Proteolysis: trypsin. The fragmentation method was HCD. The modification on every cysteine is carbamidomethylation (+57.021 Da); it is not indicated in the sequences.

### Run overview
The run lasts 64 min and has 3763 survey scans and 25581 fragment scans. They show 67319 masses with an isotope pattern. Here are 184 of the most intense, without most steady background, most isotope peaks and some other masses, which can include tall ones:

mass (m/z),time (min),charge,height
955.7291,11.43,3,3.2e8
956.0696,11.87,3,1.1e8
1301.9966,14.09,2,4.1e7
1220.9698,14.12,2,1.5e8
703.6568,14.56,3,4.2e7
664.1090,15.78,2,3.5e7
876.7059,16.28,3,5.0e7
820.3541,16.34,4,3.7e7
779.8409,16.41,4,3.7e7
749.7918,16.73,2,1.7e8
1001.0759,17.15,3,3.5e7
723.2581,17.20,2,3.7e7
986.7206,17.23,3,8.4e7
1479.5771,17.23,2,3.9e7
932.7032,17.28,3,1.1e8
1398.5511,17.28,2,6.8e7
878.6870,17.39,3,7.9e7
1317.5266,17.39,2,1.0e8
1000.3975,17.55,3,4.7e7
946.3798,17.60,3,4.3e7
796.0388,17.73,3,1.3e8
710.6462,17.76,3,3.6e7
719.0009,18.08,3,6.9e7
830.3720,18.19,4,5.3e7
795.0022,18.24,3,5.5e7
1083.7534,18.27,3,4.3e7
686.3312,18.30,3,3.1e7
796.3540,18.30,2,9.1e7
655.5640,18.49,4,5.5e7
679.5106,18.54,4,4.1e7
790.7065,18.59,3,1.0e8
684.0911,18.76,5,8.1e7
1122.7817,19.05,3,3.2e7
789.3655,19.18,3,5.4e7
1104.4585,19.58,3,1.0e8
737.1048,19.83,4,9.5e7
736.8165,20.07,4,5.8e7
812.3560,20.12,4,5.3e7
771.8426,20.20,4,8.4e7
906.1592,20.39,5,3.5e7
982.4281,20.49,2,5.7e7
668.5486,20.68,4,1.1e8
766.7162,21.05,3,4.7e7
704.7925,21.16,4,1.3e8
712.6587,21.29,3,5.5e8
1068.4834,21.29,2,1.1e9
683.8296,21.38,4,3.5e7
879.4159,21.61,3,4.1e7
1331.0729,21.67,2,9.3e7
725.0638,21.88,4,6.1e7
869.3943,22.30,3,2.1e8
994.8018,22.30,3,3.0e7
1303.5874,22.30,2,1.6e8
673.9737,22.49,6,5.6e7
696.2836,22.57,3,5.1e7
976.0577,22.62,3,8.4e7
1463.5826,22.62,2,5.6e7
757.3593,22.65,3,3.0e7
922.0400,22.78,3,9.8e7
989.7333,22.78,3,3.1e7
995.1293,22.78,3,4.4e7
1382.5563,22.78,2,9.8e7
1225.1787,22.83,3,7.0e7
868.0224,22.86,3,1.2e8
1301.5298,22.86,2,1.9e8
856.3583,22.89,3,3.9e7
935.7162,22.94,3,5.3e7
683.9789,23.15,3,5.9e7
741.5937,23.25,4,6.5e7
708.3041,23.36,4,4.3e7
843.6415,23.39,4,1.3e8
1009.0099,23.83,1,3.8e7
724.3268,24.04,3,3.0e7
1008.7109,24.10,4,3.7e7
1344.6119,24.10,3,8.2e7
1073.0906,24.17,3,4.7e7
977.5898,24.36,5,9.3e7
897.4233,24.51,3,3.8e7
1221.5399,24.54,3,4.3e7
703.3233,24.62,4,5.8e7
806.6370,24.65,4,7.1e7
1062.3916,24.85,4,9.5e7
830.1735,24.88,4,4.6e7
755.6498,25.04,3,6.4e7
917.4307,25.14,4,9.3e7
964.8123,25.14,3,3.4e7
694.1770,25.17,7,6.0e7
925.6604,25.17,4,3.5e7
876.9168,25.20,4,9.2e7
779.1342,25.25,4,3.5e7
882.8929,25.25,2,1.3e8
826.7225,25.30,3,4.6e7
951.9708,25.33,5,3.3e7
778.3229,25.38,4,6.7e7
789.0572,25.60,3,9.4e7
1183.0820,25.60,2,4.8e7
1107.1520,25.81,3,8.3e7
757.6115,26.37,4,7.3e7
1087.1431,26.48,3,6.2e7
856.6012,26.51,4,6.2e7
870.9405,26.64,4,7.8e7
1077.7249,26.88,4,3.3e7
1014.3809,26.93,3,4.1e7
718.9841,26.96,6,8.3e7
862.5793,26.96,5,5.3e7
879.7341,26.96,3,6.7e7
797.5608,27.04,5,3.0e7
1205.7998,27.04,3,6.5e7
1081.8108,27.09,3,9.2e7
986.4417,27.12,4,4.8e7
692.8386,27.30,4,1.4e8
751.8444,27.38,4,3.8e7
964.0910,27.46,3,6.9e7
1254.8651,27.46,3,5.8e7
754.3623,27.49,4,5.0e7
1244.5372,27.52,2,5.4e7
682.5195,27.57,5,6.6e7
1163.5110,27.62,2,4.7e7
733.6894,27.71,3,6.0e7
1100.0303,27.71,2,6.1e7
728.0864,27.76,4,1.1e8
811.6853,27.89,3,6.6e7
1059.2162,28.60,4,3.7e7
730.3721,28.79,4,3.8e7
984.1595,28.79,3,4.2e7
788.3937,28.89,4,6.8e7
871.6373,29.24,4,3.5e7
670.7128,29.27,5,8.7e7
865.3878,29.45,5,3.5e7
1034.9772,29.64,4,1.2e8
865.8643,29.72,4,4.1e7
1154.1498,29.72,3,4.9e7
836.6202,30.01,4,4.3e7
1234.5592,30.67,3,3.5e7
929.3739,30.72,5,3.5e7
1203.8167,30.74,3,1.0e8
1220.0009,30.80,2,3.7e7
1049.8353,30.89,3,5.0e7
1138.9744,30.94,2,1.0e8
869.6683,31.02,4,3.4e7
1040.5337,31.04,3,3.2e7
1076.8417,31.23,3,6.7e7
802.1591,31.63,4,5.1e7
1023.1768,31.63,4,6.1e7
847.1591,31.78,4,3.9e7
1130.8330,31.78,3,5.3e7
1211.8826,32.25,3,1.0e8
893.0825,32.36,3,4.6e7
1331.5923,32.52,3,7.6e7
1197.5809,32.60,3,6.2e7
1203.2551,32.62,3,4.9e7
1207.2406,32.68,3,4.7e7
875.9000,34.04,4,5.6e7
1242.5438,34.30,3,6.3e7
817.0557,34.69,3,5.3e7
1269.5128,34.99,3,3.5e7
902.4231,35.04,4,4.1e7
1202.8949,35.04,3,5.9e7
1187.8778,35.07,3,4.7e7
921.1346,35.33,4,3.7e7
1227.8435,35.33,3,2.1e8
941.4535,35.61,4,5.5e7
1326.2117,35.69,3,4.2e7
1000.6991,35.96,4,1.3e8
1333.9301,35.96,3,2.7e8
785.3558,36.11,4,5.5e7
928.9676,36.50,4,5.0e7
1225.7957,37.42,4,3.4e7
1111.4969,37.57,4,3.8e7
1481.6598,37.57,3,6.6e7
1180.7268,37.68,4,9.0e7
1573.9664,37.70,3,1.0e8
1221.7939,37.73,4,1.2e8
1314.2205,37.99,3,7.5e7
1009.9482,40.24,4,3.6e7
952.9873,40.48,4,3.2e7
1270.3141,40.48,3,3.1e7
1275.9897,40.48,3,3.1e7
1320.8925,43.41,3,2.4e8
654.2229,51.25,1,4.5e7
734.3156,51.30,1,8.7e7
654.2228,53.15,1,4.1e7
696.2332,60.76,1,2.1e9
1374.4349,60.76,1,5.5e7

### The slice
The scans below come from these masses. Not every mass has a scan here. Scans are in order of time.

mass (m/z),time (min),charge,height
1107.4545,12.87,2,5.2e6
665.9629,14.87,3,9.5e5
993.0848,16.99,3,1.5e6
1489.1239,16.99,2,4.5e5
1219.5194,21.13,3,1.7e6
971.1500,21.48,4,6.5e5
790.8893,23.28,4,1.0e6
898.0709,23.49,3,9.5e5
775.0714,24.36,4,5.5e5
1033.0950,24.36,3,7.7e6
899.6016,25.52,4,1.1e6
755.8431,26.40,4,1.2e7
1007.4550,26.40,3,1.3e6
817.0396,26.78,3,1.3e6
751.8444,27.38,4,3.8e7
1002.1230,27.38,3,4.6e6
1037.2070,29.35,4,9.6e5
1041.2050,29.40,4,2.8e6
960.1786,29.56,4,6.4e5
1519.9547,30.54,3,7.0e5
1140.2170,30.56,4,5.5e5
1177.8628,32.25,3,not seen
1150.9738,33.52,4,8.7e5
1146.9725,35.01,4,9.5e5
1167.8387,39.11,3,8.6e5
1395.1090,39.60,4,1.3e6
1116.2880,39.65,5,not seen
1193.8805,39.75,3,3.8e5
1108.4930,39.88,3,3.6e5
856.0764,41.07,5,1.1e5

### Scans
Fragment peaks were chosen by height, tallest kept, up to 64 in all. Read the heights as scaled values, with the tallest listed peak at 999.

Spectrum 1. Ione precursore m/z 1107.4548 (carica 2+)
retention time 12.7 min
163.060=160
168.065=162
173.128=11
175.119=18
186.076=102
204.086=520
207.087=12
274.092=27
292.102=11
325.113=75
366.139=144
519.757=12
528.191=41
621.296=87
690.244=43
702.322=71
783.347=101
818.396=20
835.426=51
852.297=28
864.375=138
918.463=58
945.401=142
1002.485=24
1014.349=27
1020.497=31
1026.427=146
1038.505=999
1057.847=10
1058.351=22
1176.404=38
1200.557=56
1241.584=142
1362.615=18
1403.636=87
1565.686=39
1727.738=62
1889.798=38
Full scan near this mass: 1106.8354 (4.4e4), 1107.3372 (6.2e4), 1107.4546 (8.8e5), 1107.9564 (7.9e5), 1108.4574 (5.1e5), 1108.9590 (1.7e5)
Rank 1: none found

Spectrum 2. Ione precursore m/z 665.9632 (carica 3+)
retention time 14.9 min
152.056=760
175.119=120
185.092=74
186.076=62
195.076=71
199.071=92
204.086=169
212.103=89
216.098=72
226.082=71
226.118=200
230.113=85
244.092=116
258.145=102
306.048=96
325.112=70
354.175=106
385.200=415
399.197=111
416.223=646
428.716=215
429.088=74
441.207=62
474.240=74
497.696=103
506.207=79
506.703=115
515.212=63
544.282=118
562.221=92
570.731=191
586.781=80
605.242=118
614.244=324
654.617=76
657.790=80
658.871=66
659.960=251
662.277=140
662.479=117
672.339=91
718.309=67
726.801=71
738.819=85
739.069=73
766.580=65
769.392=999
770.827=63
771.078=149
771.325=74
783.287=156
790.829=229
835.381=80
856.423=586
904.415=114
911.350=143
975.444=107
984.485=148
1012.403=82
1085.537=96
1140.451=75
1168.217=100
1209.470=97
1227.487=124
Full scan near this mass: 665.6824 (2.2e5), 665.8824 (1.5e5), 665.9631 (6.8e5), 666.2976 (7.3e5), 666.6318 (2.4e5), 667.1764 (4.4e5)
Rank 1: AQHNDSEQTQSPQQPGSR as its M+1 isotope
Confidence: 90%
Other candidates: n/a
Peak identities:
| m/z | ion |
|---|---|
| 175.119 | y1 |
| 185.092 | SP internal |
| 212.103 | QT-H2O internal |
| 216.098 | QS internal |
| 226.118 | PQ internal |
| 230.113 | QT internal |
| 354.175 | PQQ internal |
| 385.200 | y7++ |
| 399.197 | y4-NH3 |
| 416.223 | y4 |
| 428.716 | y8++ |
| 441.207 | QSPQ internal |
| 497.696 | b9-NH3++ |
| 506.207 | b9++ |
| 544.282 | y5 |
| 605.242 | b11-NH3++ |
| 659.960 | precursor-NH3+++ |
| 662.277 | b12++ |
| 672.339 | y6 |
| 769.392 | y7 |
| 856.423 | y8 |
| 984.485 | y9 |
| 1085.537 | y10 |
| 1209.470 | b11-NH3 |

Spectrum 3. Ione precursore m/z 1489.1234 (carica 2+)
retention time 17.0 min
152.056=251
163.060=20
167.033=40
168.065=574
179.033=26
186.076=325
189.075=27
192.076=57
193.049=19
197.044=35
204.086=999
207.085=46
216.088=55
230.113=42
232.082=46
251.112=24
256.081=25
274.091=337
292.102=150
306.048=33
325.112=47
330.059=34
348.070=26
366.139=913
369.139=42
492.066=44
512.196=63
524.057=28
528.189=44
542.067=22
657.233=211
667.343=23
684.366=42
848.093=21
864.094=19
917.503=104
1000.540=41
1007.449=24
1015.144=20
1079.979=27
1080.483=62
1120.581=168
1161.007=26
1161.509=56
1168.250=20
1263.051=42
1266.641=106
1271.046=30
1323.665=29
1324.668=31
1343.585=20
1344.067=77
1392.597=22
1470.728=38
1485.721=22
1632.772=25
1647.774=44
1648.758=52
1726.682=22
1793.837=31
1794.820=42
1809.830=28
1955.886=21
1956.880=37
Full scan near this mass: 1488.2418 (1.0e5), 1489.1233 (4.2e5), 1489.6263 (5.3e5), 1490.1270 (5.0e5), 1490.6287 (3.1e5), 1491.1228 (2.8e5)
Rank 1: TQIQN(+2059.73)VSK
Confidence: 90%
Other candidates: n/a
Peak identities:
| m/z | ion |
|---|---|
| 168.065 | HexNAc-2H2O |
| 186.076 | HexNAc-H2O |
| 204.086 | HexNAc |
| 230.113 | b2 |
| 274.091 | NeuAc-H2O |
| 292.102 | NeuAc |
| 366.139 | HexHexNAc |
| 512.196 | HexHexNAcFuc |
| 528.189 | Hex2HexNAc |
| 657.233 | HexHexNAcNeuAc |
| 667.343 | b6-NH3 |
| 684.366 | b6 |
| 917.503 | Y0 |
| 1120.581 | Y1 |
| 1266.641 | Y1+Fuc |
| 1323.665 | Y2 |
| 1324.668 | Y2 isotope |
| 1485.721 | Y3 |
| 1647.774 | Y4 |
| 1809.830 | Y5 |

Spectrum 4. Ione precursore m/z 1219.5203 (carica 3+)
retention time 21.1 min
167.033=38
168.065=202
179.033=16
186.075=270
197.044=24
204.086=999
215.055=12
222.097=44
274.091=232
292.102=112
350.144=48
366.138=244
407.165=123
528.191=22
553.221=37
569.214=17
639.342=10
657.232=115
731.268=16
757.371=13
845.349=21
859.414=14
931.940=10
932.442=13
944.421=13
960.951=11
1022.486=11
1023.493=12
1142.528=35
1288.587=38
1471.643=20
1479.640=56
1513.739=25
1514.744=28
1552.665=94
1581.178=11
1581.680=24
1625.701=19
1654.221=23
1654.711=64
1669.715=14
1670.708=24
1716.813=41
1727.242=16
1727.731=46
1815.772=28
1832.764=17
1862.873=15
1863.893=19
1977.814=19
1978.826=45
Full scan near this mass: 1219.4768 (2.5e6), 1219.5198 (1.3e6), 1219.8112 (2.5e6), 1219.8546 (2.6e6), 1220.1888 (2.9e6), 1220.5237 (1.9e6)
Rank 1: none found

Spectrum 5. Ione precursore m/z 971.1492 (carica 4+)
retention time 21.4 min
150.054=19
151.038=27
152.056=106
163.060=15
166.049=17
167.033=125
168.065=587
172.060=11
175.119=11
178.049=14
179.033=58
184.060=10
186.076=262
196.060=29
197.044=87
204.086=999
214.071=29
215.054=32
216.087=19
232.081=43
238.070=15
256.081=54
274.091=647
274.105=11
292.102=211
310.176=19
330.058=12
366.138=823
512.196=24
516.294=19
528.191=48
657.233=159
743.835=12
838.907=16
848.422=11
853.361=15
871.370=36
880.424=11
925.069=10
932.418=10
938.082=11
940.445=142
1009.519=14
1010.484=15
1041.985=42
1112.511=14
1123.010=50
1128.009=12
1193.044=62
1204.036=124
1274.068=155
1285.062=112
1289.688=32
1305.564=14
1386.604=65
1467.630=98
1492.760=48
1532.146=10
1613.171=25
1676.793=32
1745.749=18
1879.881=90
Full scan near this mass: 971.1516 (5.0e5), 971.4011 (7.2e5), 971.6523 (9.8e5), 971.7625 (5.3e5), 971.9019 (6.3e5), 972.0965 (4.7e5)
Rank 1: none found

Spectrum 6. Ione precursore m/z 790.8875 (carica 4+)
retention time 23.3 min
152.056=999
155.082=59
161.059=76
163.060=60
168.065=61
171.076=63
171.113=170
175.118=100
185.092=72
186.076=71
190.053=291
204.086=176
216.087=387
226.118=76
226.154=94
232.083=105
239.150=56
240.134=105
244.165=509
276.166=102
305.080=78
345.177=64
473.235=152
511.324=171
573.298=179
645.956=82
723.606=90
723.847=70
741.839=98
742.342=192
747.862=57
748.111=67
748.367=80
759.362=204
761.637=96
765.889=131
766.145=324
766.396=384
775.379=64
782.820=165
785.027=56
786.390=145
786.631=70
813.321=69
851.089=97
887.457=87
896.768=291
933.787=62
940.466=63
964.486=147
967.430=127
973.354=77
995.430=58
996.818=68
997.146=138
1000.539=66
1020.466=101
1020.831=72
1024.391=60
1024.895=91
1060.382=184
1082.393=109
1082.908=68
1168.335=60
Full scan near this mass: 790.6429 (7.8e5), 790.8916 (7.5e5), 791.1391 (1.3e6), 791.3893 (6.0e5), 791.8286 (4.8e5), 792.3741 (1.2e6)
Rank 1: TDKQPITSHLSSDTTTSGTSDLKGEPAETR
Confidence: 90%
Other candidates: n/a
Peak identities:
| m/z | ion |
|---|---|
| 175.118 | y1 |
| 276.166 | y2 |
| 345.177 | b3 |
| 473.235 | b4 |
| 573.298 | y5 |
| 742.342 | y7-NH3 |
| 747.862 | b14-NH3++ |
| 748.367 | b14-NH3++ isotope |
| 759.362 | y7 |
| 786.631 | precursor-NH3++++ |
| 887.457 | y8 |
| 896.768 | y26+++ |
| 1000.539 | y9 |
| 1020.466 | y20++ |

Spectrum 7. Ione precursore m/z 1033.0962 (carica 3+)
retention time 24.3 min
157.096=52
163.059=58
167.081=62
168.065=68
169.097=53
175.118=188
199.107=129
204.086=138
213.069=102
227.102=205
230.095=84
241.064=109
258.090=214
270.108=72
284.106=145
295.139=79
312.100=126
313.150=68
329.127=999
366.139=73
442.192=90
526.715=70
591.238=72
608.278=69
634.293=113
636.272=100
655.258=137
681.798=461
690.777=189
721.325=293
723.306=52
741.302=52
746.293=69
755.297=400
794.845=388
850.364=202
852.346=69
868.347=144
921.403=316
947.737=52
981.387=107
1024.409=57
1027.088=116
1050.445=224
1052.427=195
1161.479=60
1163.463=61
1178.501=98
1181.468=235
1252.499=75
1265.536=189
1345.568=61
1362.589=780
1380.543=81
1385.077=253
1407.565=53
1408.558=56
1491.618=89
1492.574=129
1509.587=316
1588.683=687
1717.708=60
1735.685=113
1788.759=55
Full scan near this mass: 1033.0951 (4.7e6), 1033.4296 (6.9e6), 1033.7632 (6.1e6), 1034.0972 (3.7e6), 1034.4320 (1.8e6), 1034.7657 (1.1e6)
Rank 1: CPAPGDTQHSEEAEPEPSQEAESGSWER
Confidence: 99%
Other candidates: n/a
Peak identities:
| m/z | ion |
|---|---|
| 169.097 | PA internal |
| 175.118 | y1 |
| 199.107 | EP-CO internal |
| 227.102 | EP internal |
| 230.095 | a2 |
| 258.090 | b2 |
| 270.108 | PGD internal |
| 295.139 | PSQ-H2O internal |
| 313.150 | PSQ internal |
| 329.127 | b3 |
| 442.192 | EPSQ internal |
| 634.293 | y5 |
| 636.272 | PGDTQH internal |
| 655.258 | b12++ |
| 681.798 | y12++ |
| 690.777 | b13++ |
| 721.325 | y6 |
| 746.293 | b14-H2O++ |
| 755.297 | b14++ |
| 794.845 | y14++ |
| 850.364 | y7 |
| 868.347 | b16++ |
| 921.403 | y8 |
| 1024.409 | b19++ |
| 1027.088 | precursor-H2O+++ |
| 1050.445 | y9 |
| 1161.479 | y10-NH3 |
| 1178.501 | y10 |
| 1252.499 | b24-NH3++ |
| 1265.536 | y11 |
| 1345.568 | y12-NH3 |
| 1362.589 | y12 |
| 1380.543 | b13 |
| 1385.077 | y25++ |
| 1491.618 | y13 |
| 1509.587 | b14 |
| 1588.683 | y14 |
| 1735.685 | b16 |
| 1788.759 | y16 |

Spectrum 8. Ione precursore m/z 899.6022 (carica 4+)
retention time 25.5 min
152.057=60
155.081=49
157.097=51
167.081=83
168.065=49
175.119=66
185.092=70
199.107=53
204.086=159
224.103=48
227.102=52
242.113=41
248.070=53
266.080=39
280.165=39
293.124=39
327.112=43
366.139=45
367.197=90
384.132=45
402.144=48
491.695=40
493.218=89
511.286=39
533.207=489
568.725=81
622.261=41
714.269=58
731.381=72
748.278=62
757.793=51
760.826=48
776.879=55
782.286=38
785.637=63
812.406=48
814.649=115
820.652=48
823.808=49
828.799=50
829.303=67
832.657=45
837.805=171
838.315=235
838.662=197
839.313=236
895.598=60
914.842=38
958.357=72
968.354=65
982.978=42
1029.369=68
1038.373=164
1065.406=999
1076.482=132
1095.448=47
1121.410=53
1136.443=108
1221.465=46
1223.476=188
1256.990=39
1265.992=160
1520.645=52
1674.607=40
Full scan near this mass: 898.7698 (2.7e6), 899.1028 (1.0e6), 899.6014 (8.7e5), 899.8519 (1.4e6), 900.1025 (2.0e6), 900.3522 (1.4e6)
Rank 1: CPAHSHYELCGDSCPGSCPSLSAPEGCESACR
Confidence: 99%
Other candidates: n/a
Peak identities:
| m/z | ion |
|---|---|
| 155.081 | PG internal |
| 157.097 | PS-CO internal |
| 167.081 | PS-H2O internal |
| 175.119 | y1 |
| 185.092 | PS internal |
| 199.107 | PE-CO internal |
| 224.103 | PGS-H2O internal |
| 227.102 | PE internal |
| 242.113 | PGS internal |
| 248.070 | SC internal |
| 402.144 | SCPG internal |
| 491.695 | b8++ |
| 493.218 | y4 |
| 533.207 | y9++ |
| 568.725 | y10++ |
| 622.261 | y5 |
| 714.269 | b12++ |
| 757.793 | b13++ |
| 760.826 | y14++ |
| 782.286 | y6 |
| 820.652 | b22+++ |
| 828.799 | b14-H2O++ |
| 829.303 | b14-H2O++ isotope |
| 837.805 | b14++ |
| 839.313 | y7 |
| 914.842 | b16++ |
| 958.357 | b17++ |
| 968.354 | y8 |
| 1029.369 | b18-H2O++ |
| 1038.373 | b18++ |
| 1065.406 | y9 |
| 1121.410 | b20-H2O++ |
| 1136.443 | y10 |
| 1221.465 | b22-H2O++ |
| 1223.476 | y11 |
| 1256.990 | b23-H2O++ |
| 1265.992 | b23++ |
| 1520.645 | y14 |
| 1674.607 | b14 |

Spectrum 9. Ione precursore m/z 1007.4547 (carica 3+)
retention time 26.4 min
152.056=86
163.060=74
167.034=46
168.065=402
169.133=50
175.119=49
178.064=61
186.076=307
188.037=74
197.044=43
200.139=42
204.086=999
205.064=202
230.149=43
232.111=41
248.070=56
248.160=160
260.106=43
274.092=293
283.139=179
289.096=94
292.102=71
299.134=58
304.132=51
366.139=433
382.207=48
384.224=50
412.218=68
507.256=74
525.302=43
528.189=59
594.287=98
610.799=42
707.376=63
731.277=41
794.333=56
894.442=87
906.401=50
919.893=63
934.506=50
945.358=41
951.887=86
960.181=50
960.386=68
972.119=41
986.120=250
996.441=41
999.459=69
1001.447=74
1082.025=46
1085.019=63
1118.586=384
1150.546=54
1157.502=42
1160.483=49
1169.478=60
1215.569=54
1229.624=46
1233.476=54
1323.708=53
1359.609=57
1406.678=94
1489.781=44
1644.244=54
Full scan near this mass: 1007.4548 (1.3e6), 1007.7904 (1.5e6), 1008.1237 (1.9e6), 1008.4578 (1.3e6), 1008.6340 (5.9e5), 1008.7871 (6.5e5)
Rank 1: GM(+15.99)VCQEHSCKPGQVCQPSGGILSCVTK
Confidence: 99%
Other candidates: n/a
Peak identities:
| m/z | ion |
|---|---|
| 205.064 | b2 |
| 230.149 | y2-H2O |
| 248.160 | y2 |
| 283.139 | PGQ internal |
| 299.134 | PSGG internal |
| 304.132 | b3 |
| 382.207 | PGQV internal |
| 412.218 | PSGGI internal |
| 507.256 | y4 |
| 525.302 | PSGGIL internal |
| 594.287 | y5 |
| 707.376 | y6 |
| 894.442 | y17++ |
| 934.506 | y9 |
| 945.358 | b8 |
| 951.887 | b16++ |
| 986.120 | precursor-CH4SO+++ |
| 1001.447 | precursor-H2O+++ |
| 1082.025 | y20++ |
| 1118.586 | y11 |
| 1150.546 | y21++ |
| 1157.502 | b21++ |
| 1169.478 | b10-CH4SO |
| 1229.624 | y12-NH3 |
| 1233.476 | b10 |
| 1406.678 | y13 |

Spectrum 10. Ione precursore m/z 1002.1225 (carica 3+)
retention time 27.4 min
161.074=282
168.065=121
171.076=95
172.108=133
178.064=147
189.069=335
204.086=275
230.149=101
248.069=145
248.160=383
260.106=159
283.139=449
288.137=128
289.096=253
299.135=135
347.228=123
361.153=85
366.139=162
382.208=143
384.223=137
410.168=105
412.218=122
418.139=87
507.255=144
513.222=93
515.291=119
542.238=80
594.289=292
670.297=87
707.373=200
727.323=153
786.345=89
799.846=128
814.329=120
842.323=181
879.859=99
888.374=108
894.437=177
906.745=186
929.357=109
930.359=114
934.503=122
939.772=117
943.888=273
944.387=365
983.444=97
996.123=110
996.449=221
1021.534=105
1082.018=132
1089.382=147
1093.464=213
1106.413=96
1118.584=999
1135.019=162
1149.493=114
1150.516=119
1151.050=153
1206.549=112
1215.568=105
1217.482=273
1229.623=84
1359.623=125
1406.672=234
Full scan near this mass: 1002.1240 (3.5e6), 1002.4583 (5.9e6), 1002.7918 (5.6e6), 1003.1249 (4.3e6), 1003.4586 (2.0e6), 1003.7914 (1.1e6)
Relative to scan 9, this peptide measures about 16.00 Da lighter. Shared peaks include scan 9's y4, y5, y6, y9, y11, y13, y17++ and y20++. Shifted by that mass, divided by the ion's charge: scan 9's b2 to 189.069, b3 to 288.137, b8 to 929.357, b10 to 1217.482, b16++ to 943.888.
Rank 1: GMVCQEHSCKPGQVCQPSGGILSCVTK
Confidence: 99%
Other candidates: n/a
Peak identities:
| m/z | ion |
|---|---|
| 161.074 | a2 |
| 189.069 | b2 |
| 230.149 | y2-H2O |
| 248.069 | SC internal |
| 248.160 | y2 |
| 260.106 | VC internal |
| 283.139 | PGQ internal |
| 288.137 | b3 |
| 289.096 | CQ internal |
| 299.135 | PSGG internal |
| 347.228 | y3 |
| 361.153 | LSC internal |
| 382.208 | PGQV internal |
| 412.218 | PSGGI internal |
| 418.139 | CQE internal |
| 507.255 | y4 |
| 513.222 | HSCK internal |
| 542.238 | PGQVC internal |
| 594.289 | y5 |
| 670.297 | PGQVCQ internal |
| 707.373 | y6 |
| 799.846 | b14++ |
| 814.329 | a7 |
| 842.323 | b7 |
| 879.859 | b15++ |
| 894.437 | y17++ |
| 929.357 | b8 |
| 930.359 | b8 isotope |
| 934.503 | y9 |
| 943.888 | b16++ |
| 944.387 | b16++ isotope |
| 996.123 | precursor-H2O+++ |
| 996.449 | precursor-NH3+++ |
| 1021.534 | y10 |
| 1082.018 | y20++ |
| 1089.382 | b9 |
| 1118.584 | y11 |
| 1149.493 | b21++ |
| 1206.549 | y22-NH3++ |
| 1217.482 | b10 |
| 1229.623 | y12-NH3 |
| 1406.672 | y13 |

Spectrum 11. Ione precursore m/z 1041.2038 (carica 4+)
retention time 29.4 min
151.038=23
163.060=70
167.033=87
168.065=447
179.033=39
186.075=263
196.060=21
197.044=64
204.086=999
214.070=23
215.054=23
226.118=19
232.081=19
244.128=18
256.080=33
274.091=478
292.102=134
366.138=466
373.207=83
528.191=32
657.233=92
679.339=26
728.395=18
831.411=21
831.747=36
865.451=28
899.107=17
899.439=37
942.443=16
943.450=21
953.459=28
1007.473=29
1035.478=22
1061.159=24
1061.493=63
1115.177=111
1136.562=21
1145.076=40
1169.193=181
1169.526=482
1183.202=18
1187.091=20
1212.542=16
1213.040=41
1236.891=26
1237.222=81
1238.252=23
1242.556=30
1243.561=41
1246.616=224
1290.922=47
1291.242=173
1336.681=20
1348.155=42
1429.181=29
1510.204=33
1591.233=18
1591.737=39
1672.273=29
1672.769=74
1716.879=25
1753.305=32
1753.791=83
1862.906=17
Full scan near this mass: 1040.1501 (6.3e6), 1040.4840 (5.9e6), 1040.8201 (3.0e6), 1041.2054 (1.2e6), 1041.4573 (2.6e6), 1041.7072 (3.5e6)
Rank 1: IFDKN(+1872.65)STFGSVEVHNLQPEK
Confidence: 90%
Other candidates: n/a
Peak identities:
| m/z | ion |
|---|---|
| 168.065 | HexNAc-2H2O |
| 186.075 | HexNAc-H2O |
| 204.086 | HexNAc |
| 226.118 | QP internal |
| 244.128 | b4-NH3++ |
| 274.091 | NeuAc-H2O |
| 292.102 | NeuAc |
| 366.138 | HexHexNAc |
| 373.207 | y3 |
| 528.191 | Hex2HexNAc |
| 657.233 | HexHexNAcNeuAc |
| 728.395 | y6 |
| 831.411 | Y1+++ |
| 831.747 | Y1+++ isotope |
| 865.451 | y7 |
| 899.107 | Y2+++ |
| 899.439 | Y2+++ isotope |
| 1061.159 | Y5+++ |
| 1061.493 | Y5+++ isotope |
| 1145.076 | Y0++ |
| 1246.616 | Y1++ |
| 1336.681 | y12 |
| 1348.155 | Y2++ |
| 1429.181 | Y3++ |
| 1510.204 | Y4++ |
| 1591.233 | Y5++ |
| 1591.737 | Y5++ isotope |

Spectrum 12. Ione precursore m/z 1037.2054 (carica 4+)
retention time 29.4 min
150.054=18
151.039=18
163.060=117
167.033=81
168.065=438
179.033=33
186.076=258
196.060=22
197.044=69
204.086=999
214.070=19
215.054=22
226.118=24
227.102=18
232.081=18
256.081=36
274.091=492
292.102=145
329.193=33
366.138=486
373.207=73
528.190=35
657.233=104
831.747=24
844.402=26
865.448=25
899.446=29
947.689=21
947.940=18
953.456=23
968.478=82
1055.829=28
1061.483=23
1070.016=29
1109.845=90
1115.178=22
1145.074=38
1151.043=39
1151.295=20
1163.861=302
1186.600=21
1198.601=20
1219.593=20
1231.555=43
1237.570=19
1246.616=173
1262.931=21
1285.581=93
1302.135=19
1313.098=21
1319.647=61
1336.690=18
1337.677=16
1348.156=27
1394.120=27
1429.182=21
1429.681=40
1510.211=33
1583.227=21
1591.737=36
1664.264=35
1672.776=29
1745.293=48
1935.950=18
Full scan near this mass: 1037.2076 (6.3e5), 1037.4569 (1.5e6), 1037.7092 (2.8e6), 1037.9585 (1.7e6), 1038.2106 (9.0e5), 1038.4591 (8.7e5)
Rank 1: unknown

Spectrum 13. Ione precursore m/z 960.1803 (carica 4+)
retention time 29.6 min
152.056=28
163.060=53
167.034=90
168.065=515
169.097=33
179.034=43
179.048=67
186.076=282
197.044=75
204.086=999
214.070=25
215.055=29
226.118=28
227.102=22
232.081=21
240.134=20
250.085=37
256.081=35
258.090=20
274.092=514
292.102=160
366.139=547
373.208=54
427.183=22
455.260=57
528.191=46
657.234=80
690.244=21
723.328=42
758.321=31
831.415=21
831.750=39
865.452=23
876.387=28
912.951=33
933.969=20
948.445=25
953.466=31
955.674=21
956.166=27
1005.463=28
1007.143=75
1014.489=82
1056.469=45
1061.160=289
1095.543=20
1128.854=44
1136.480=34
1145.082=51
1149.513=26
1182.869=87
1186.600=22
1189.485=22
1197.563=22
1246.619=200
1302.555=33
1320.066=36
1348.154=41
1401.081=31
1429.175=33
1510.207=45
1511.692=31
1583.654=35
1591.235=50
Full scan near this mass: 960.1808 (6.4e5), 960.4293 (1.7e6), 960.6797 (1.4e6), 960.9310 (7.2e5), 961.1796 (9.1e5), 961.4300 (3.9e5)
Rank 1: no confident match

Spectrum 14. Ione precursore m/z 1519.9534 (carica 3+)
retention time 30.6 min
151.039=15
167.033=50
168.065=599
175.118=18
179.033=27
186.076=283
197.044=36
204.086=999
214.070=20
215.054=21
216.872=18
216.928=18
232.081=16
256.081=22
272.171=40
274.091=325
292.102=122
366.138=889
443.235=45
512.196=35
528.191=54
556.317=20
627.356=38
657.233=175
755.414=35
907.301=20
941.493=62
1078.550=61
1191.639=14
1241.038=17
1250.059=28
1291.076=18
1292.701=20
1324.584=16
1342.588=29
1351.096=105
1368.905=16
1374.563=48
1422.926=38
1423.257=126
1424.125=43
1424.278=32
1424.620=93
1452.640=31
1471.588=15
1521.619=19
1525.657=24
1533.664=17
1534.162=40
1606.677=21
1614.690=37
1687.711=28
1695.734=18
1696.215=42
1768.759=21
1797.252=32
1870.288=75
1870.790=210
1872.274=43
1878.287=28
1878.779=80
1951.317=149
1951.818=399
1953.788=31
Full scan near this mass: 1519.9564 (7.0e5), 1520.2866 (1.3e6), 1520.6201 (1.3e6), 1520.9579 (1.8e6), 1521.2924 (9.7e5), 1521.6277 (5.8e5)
Rank 1: CSGDGLDSDGN(+2059.73)QTLHWQAIGNPR
Confidence: 90%
Other candidates: n/a
Peak identities:
| m/z | ion |
|---|---|
| 168.065 | HexNAc-2H2O |
| 175.118 | y1 |
| 186.076 | HexNAc-H2O |
| 204.086 | HexNAc |
| 272.171 | y2 |
| 274.091 | NeuAc-H2O |
| 292.102 | NeuAc |
| 366.138 | HexHexNAc |
| 443.235 | y4 |
| 512.196 | HexHexNAcFuc |
| 528.191 | Hex2HexNAc |
| 556.317 | y5 |
| 627.356 | y6 |
| 657.233 | HexHexNAcNeuAc |
| 755.414 | y7 |
| 907.301 | b9 |
| 941.493 | y8 |
| 1078.550 | y9 |
| 1191.639 | y10 |
| 1351.096 | Y1++ |
| 1424.125 | Y1+Fuc++ |
| 1424.620 | Y1+Fuc++ isotope |
| 1452.640 | Y2++ |
| 1525.657 | Y2+Fuc++ |
| 1533.664 | Y3++ |
| 1534.162 | Y3++ isotope |
| 1614.690 | Y4++ |

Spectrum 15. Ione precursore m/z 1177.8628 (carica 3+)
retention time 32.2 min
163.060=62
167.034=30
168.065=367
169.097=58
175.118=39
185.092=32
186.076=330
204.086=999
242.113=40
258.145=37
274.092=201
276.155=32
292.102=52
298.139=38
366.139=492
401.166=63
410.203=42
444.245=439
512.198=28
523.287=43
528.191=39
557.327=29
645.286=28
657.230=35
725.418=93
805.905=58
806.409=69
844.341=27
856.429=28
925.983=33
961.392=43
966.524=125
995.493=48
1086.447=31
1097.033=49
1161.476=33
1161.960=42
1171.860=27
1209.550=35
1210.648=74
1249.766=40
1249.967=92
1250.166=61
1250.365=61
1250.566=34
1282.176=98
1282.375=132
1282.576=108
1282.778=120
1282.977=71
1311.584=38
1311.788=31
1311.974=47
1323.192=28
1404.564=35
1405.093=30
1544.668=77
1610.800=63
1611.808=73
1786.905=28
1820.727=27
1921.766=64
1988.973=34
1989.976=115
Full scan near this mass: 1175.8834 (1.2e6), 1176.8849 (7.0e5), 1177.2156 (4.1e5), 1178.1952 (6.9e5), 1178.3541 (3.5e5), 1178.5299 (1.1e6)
Rank 1: DFCVHGGAGGGAGSSGGSSSQTPSTDPFPGSPAIPAEK
Confidence: 90%
Other candidates: n/a
Peak identities:
| m/z | ion |
|---|---|
| 242.113 | PGS internal |
| 258.145 | y2-H2O |
| 276.155 | y2 |
| 298.139 | PAE internal |
| 401.166 | PSTD internal |
| 410.203 | PGSPA internal |
| 444.245 | y4 |
| 523.287 | PGSPAI internal |
| 557.327 | y5 |
| 645.286 | PSTDPF internal |
| 725.418 | y7 |
| 805.905 | y16++ |
| 806.409 | y16++ isotope |
| 844.341 | b8 |
| 856.429 | y17++ |
| 961.392 | b22++ |
| 966.524 | y10 |
| 1086.447 | b12 |
| 1161.476 | b26++ |
| 1171.860 | precursor-H2O+++ |
| 1210.648 | y12 |
| 1250.566 | y27-NH3++ |
| 1544.668 | b34++ |
| 1610.800 | y16 |
| 1611.808 | y16 isotope |
| 1820.727 | b21 |
| 1921.766 | b22 |

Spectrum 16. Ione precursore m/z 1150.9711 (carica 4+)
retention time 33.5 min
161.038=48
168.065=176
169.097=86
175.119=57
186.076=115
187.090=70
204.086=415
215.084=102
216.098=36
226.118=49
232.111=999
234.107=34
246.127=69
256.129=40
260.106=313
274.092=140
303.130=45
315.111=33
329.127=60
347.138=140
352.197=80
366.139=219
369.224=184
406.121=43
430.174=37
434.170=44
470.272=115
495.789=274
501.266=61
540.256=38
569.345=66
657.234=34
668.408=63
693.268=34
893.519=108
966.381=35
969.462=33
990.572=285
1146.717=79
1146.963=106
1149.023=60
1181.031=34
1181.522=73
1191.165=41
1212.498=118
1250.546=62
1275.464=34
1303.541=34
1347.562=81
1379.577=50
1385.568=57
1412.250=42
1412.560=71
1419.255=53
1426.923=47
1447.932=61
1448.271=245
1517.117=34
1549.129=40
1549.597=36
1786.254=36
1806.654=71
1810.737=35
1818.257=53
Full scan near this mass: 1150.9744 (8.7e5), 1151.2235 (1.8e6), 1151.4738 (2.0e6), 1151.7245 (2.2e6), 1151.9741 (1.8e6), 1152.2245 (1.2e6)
Rank 1: CVSTNMCIPASFHCDEESDCPDRSDEFGCM(+15.99)PPQVVTPPR
Confidence: 90%
Other candidates: n/a
Peak identities:
| m/z | ion |
|---|---|
| 169.097 | PA internal |
| 175.119 | y1 |
| 216.098 | TN internal |
| 226.118 | PQ internal |
| 232.111 | a2 |
| 256.129 | PAS internal |
| 260.106 | b2 |
| 303.130 | STN internal |
| 329.127 | b3-H2O |
| 347.138 | b3 |
| 352.197 | y3-NH3 |
| 369.224 | y3 |
| 406.121 | NMC internal |
| 430.174 | b4-H2O |
| 434.170 | STNM internal |
| 470.272 | y4 |
| 495.789 | y9++ |
| 540.256 | PASFH internal |
| 569.345 | y5 |
| 668.408 | y6 |
| 693.268 | b6 |
| 893.519 | y8 |
| 966.381 | b8 |
| 990.572 | y9 |
| 1146.717 | precursor-NH3++++ |
| 1146.963 | precursor-NH3++++ isotope |
| 1149.023 | y20-CH4SO++ |
| 1181.031 | y20++ |
| 1212.498 | y31+++ |
| 1303.541 | y33+++ |
| 1447.932 | y37+++ |
| 1448.271 | y37+++ isotope |
| 1786.254 | y31-CH4SO++ |
| 1818.257 | y31++ |

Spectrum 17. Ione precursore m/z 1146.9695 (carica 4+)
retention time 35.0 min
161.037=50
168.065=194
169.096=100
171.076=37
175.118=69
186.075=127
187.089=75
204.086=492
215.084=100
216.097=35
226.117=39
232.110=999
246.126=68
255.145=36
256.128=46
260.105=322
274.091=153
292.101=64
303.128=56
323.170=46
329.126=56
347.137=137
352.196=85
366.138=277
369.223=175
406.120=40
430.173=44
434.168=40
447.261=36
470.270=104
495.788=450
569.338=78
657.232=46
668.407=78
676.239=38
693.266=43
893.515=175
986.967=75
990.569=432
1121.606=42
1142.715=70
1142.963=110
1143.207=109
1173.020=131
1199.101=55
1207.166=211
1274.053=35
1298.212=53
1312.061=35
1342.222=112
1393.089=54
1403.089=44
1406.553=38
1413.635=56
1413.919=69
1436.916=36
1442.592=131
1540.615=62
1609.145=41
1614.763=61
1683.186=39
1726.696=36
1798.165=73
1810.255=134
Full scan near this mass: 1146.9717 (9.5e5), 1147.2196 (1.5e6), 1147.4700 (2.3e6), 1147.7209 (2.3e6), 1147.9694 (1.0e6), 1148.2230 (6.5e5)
Against scan 16, the neutral mass is about 16.01 Da lighter. The peaks in common include that scan's y1, y3, y4, y5, y6, y8, y9 and y9++. Moved by the same mass, divided by the ion's charge: scan 16's y20++ to 1173.020, y31++ to 1810.255, y31+++ to 1207.166, y33+++ to 1298.212, y37+++ to 1442.592.
Rank 1: CVSTNMCIPASFHCDEESDCPDRSDEFGCMPPQVVTPPR
Confidence: 99%
Other candidates: n/a
Peak identities:
| m/z | ion |
|---|---|
| 169.096 | PA internal |
| 175.118 | y1 |
| 216.097 | TN internal |
| 226.117 | PQ internal |
| 232.110 | a2 |
| 255.145 | y2-NH3 |
| 256.128 | PAS internal |
| 260.105 | b2 |
| 303.128 | STN internal |
| 323.170 | PPQ internal |
| 329.126 | b3-H2O |
| 347.137 | b3 |
| 352.196 | y3-NH3 |
| 369.223 | y3 |
| 406.120 | NMC internal |
| 430.173 | b4-H2O |
| 434.168 | STNM internal |
| 447.261 | y8++ |
| 470.270 | y4 |
| 495.788 | y9++ |
| 569.338 | y5 |
| 668.407 | y6 |
| 676.239 | b6-NH3 |
| 693.266 | b6 |
| 893.515 | y8 |
| 986.967 | y17++ |
| 990.569 | y9 |
| 1121.606 | y10 |
| 1142.715 | precursor-NH3++++ |
| 1142.963 | precursor-NH3++++ isotope |
| 1143.207 | precursor-NH3++++ 2nd isotope |
| 1173.020 | y20++ |
| 1199.101 | b30+++ |
| 1207.166 | y31+++ |
| 1274.053 | y22++ |
| 1298.212 | y33+++ |
| 1403.089 | y24++ |
| 1442.592 | y37+++ |
| 1540.615 | y26++ |
| 1609.145 | y27++ |
| 1614.763 | y14 |
| 1798.165 | b30++ |
| 1810.255 | y31++ |

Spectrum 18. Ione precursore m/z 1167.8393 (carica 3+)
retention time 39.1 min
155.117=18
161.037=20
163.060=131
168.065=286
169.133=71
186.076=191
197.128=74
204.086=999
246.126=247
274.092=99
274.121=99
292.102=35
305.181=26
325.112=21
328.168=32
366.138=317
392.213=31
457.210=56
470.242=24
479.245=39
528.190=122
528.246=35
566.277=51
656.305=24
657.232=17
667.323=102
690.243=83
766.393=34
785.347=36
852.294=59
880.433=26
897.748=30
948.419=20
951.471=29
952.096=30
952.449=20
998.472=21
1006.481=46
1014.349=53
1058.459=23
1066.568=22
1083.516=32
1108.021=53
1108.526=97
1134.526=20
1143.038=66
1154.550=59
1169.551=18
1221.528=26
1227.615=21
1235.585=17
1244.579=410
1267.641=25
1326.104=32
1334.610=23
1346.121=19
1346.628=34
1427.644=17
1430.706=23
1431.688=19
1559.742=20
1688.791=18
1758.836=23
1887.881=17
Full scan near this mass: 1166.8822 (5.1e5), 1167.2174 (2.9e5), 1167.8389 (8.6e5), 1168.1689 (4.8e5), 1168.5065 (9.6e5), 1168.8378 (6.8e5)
Rank 1: CIPVMEAQEYIANVTSSSSAK plus an N-glycan near 1216 Da; its composition is open
Confidence: 90%
Other candidates: n/a
Peak identities:
| m/z | ion |
|---|---|
| 168.065 | HexNAc-2H2O |
| 169.133 | PV-CO internal |
| 186.076 | HexNAc-H2O |
| 197.128 | PV internal |
| 204.086 | HexNAc |
| 246.126 | a2 |
| 274.121 | b2 |
| 305.181 | y3 |
| 328.168 | PVM internal |
| 366.138 | HexHexNAc |
| 392.213 | y4 |
| 457.210 | PVME internal |
| 470.242 | b4 |
| 479.245 | y5 |
| 528.190 | Hex2HexNAc |
| 528.246 | PVMEA internal |
| 566.277 | y6 |
| 656.305 | PVMEAQ internal |
| 667.323 | y7 |
| 766.393 | y8 |
| 880.433 | y9 |
| 897.748 | Y2+++ |
| 951.471 | y10 |
| 1006.481 | y19++ |
| 1058.459 | b9 |
| 1143.038 | Y0++ |
| 1221.528 | b10 |
| 1227.615 | y12 |
| 1244.579 | Y1++ |
| 1334.610 | b11 |
| 1346.121 | Y2++ |
| 1346.628 | Y2++ isotope |

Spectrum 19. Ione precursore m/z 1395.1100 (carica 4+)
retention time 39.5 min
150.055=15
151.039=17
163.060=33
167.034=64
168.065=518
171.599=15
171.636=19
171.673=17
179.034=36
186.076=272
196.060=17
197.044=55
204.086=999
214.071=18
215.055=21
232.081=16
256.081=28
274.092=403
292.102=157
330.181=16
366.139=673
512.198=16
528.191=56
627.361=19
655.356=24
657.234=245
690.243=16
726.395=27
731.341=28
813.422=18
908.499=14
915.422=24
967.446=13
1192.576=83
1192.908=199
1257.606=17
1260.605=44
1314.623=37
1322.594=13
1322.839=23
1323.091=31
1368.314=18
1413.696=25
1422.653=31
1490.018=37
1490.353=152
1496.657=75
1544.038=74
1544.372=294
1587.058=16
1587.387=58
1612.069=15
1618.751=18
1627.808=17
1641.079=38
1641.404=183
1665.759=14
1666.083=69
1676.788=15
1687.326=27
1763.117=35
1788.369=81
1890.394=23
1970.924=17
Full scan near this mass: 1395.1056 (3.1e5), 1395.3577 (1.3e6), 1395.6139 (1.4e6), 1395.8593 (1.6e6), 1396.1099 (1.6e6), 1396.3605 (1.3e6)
Rank 1: FSLLGHASISCTVENETIGVWRPSPPTCEK carrying about 2205 Da of N-glycan of unsettled composition
Confidence: 90%
Other candidates: n/a
Peak identities:
| m/z | ion |
|---|---|
| 168.065 | HexNAc-2H2O |
| 186.076 | HexNAc-H2O |
| 204.086 | HexNAc |
| 274.092 | NeuAc-H2O |
| 292.102 | NeuAc |
| 330.181 | b3-H2O |
| 366.139 | HexHexNAc |
| 528.191 | Hex2HexNAc |
| 627.361 | a6 |
| 655.356 | b6 |
| 657.234 | HexHexNAcNeuAc |
| 726.395 | b7 |
| 731.341 | y6 |
| 813.422 | b8 |
| 908.499 | b9-H2O |
| 915.422 | y8 |
| 1192.576 | Y1+++ |
| 1192.908 | Y1+++ isotope |
| 1257.606 | y10 |
| 1368.314 | Y4+++ |
| 1413.696 | y12 |
| 1627.808 | y14 |
| 1788.369 | Y1++ |
| 1970.924 | Y3++ |

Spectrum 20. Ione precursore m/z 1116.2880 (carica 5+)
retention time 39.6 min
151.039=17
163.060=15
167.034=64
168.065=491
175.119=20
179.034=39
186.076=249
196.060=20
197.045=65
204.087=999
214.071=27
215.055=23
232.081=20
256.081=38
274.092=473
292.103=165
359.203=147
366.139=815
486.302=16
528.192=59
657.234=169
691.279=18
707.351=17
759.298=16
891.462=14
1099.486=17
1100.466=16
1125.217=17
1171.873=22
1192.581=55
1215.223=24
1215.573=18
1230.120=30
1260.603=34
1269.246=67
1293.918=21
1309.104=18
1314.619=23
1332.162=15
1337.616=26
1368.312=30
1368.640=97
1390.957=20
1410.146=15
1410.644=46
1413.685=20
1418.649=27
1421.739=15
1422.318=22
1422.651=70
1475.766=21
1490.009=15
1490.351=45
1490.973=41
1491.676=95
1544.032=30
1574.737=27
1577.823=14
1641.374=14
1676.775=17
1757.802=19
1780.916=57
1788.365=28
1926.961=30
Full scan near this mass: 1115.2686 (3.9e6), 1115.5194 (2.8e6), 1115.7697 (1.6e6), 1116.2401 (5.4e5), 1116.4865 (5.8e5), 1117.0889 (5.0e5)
Rank 1: not identified

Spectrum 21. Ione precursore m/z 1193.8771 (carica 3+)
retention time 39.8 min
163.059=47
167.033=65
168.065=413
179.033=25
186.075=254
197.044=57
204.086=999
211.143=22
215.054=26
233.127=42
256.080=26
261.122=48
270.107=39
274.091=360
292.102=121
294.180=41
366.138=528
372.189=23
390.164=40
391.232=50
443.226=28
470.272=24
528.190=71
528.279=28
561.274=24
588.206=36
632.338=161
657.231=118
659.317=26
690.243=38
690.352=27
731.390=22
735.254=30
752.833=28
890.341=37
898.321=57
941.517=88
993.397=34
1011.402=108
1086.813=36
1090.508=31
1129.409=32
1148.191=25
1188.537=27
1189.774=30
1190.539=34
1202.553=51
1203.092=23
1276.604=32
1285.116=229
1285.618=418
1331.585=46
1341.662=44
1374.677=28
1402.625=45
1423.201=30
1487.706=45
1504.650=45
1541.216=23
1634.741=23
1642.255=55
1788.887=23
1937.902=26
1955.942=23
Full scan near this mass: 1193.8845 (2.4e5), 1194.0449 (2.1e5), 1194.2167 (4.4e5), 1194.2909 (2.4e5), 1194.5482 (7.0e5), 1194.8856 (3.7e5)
Rank 1: DGSCSVEYIPYEAGTYSLNVTYGGHQVPGSPFK
Confidence: 90%
Other candidates: n/a
Peak identities:
| m/z | ion |
|---|---|
| 294.180 | y2 |
| 391.232 | y3 |
| 588.206 | b6-H2O |
| 632.338 | y6 |
| 735.254 | b7 |
| 898.321 | b8 |
| 993.397 | b9-H2O |
| 1011.402 | b9 |
| 1276.604 | y24-NH3++ |
| 1285.116 | y24++ |
| 1285.618 | y24++ isotope |
| 1341.662 | y25++ |
| 1374.677 | y13 |
| 1423.201 | y26++ |
| 1487.706 | y27++ |
| 1634.741 | b31-H2O++ |

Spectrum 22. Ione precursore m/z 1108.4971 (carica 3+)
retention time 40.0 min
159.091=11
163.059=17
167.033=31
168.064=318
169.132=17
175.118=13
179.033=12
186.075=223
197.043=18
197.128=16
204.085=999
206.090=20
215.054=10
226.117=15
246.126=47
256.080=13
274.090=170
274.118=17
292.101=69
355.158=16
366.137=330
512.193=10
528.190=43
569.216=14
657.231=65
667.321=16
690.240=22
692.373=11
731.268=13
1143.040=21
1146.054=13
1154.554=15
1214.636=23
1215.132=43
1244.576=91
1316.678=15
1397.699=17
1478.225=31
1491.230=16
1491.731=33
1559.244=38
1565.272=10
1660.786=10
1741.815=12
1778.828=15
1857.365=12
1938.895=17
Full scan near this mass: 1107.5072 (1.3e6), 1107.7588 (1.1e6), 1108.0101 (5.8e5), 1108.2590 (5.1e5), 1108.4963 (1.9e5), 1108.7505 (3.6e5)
Rank 1: none found

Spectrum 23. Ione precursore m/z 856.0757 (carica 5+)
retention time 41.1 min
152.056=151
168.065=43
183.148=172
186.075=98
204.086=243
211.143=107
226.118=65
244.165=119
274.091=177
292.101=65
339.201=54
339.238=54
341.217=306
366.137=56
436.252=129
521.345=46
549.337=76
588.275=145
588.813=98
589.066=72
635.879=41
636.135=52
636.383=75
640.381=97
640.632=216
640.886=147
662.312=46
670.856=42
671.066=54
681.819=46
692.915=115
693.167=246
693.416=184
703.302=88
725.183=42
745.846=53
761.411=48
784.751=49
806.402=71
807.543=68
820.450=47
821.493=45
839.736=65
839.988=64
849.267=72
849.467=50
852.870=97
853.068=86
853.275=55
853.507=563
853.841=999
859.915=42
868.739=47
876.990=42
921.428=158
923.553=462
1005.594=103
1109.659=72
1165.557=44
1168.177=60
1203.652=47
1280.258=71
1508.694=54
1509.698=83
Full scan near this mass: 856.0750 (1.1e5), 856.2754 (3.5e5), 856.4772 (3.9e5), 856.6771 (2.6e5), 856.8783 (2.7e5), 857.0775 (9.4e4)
Rank 1: LSSSFGNLDPFGTGQPLPPLQIPQQTAQHSIVLPLKKPPK
Confidence: 60%
Other candidates: something else (confidence 40%)
Peak identities:
| m/z | ion |
|---|---|
| 244.165 | y2 |
| 339.201 | QPL internal |
| 339.238 | PLK internal |
| 341.217 | y3 |
| 436.252 | QPLP internal |
| 549.337 | PPLQI internal |
| 588.275 | PFGTGQ internal |
| 806.402 | b8 |
| 807.543 | y7 |
| 853.507 | y23+++ |
| 853.841 | y23+++ isotope |
| 921.428 | b9 |
| 923.553 | y25+++ |
| 1005.594 | y18++ |
| 1165.557 | b11 |
| 1508.694 | b15 |
| 1509.698 | b15 isotope |

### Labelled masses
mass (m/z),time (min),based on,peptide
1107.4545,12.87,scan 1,unlabelled
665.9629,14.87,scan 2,AQHNDSEQTQSPQQPGSR as its M+1 isotope
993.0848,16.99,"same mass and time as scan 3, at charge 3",TQIQN(+2059.73)VSK
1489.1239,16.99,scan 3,TQIQN(+2059.73)VSK
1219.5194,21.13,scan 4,unlabelled
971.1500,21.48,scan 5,unlabelled
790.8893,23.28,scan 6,TDKQPITSHLSSDTTTSGTSDLKGEPAETR
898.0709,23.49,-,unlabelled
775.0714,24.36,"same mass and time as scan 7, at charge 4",CPAPGDTQHSEEAEPEPSQEAESGSWER
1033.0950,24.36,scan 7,CPAPGDTQHSEEAEPEPSQEAESGSWER
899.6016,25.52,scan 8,CPAHSHYELCGDSCPGSCPSLSAPEGCESACR
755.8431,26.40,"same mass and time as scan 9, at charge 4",GM(+15.99)VCQEHSCKPGQVCQPSGGILSCVTK
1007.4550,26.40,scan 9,GM(+15.99)VCQEHSCKPGQVCQPSGGILSCVTK
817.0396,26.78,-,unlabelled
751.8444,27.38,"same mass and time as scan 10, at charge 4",GMVCQEHSCKPGQVCQPSGGILSCVTK
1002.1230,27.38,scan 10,GMVCQEHSCKPGQVCQPSGGILSCVTK
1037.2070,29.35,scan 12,unlabelled
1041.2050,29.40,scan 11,IFDKN(+1872.65)STFGSVEVHNLQPEK
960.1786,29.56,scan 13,unlabelled
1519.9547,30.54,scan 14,CSGDGLDSDGN(+2059.73)QTLHWQAIGNPR
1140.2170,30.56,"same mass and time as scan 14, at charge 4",CSGDGLDSDGN(+2059.73)QTLHWQAIGNPR
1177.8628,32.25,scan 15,DFCVHGGAGGGAGSSGGSSSQTPSTDPFPGSPAIPAEK
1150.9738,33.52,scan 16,CVSTNMCIPASFHCDEESDCPDRSDEFGCM(+15.99)PPQVVTPPR
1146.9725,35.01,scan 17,CVSTNMCIPASFHCDEESDCPDRSDEFGCMPPQVVTPPR
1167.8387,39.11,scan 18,"CIPVMEAQEYIANVTSSSSAK, glycosylated (about 1216 Da of glycan, composition uncertain)"
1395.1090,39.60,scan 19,"FSLLGHASISCTVENETIGVWRPSPPTCEK, glycosylated (about 2205 Da of glycan, composition uncertain)"
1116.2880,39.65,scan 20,unlabelled
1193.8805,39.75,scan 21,DGSCSVEYIPYEAGTYSLNVTYGGHQVPGSPFK
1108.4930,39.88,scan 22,unlabelled
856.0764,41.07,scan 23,LSSSFGNLDPFGTGQPLPPLQIPQQTAQHSIVLPLKKPPK (uncertain)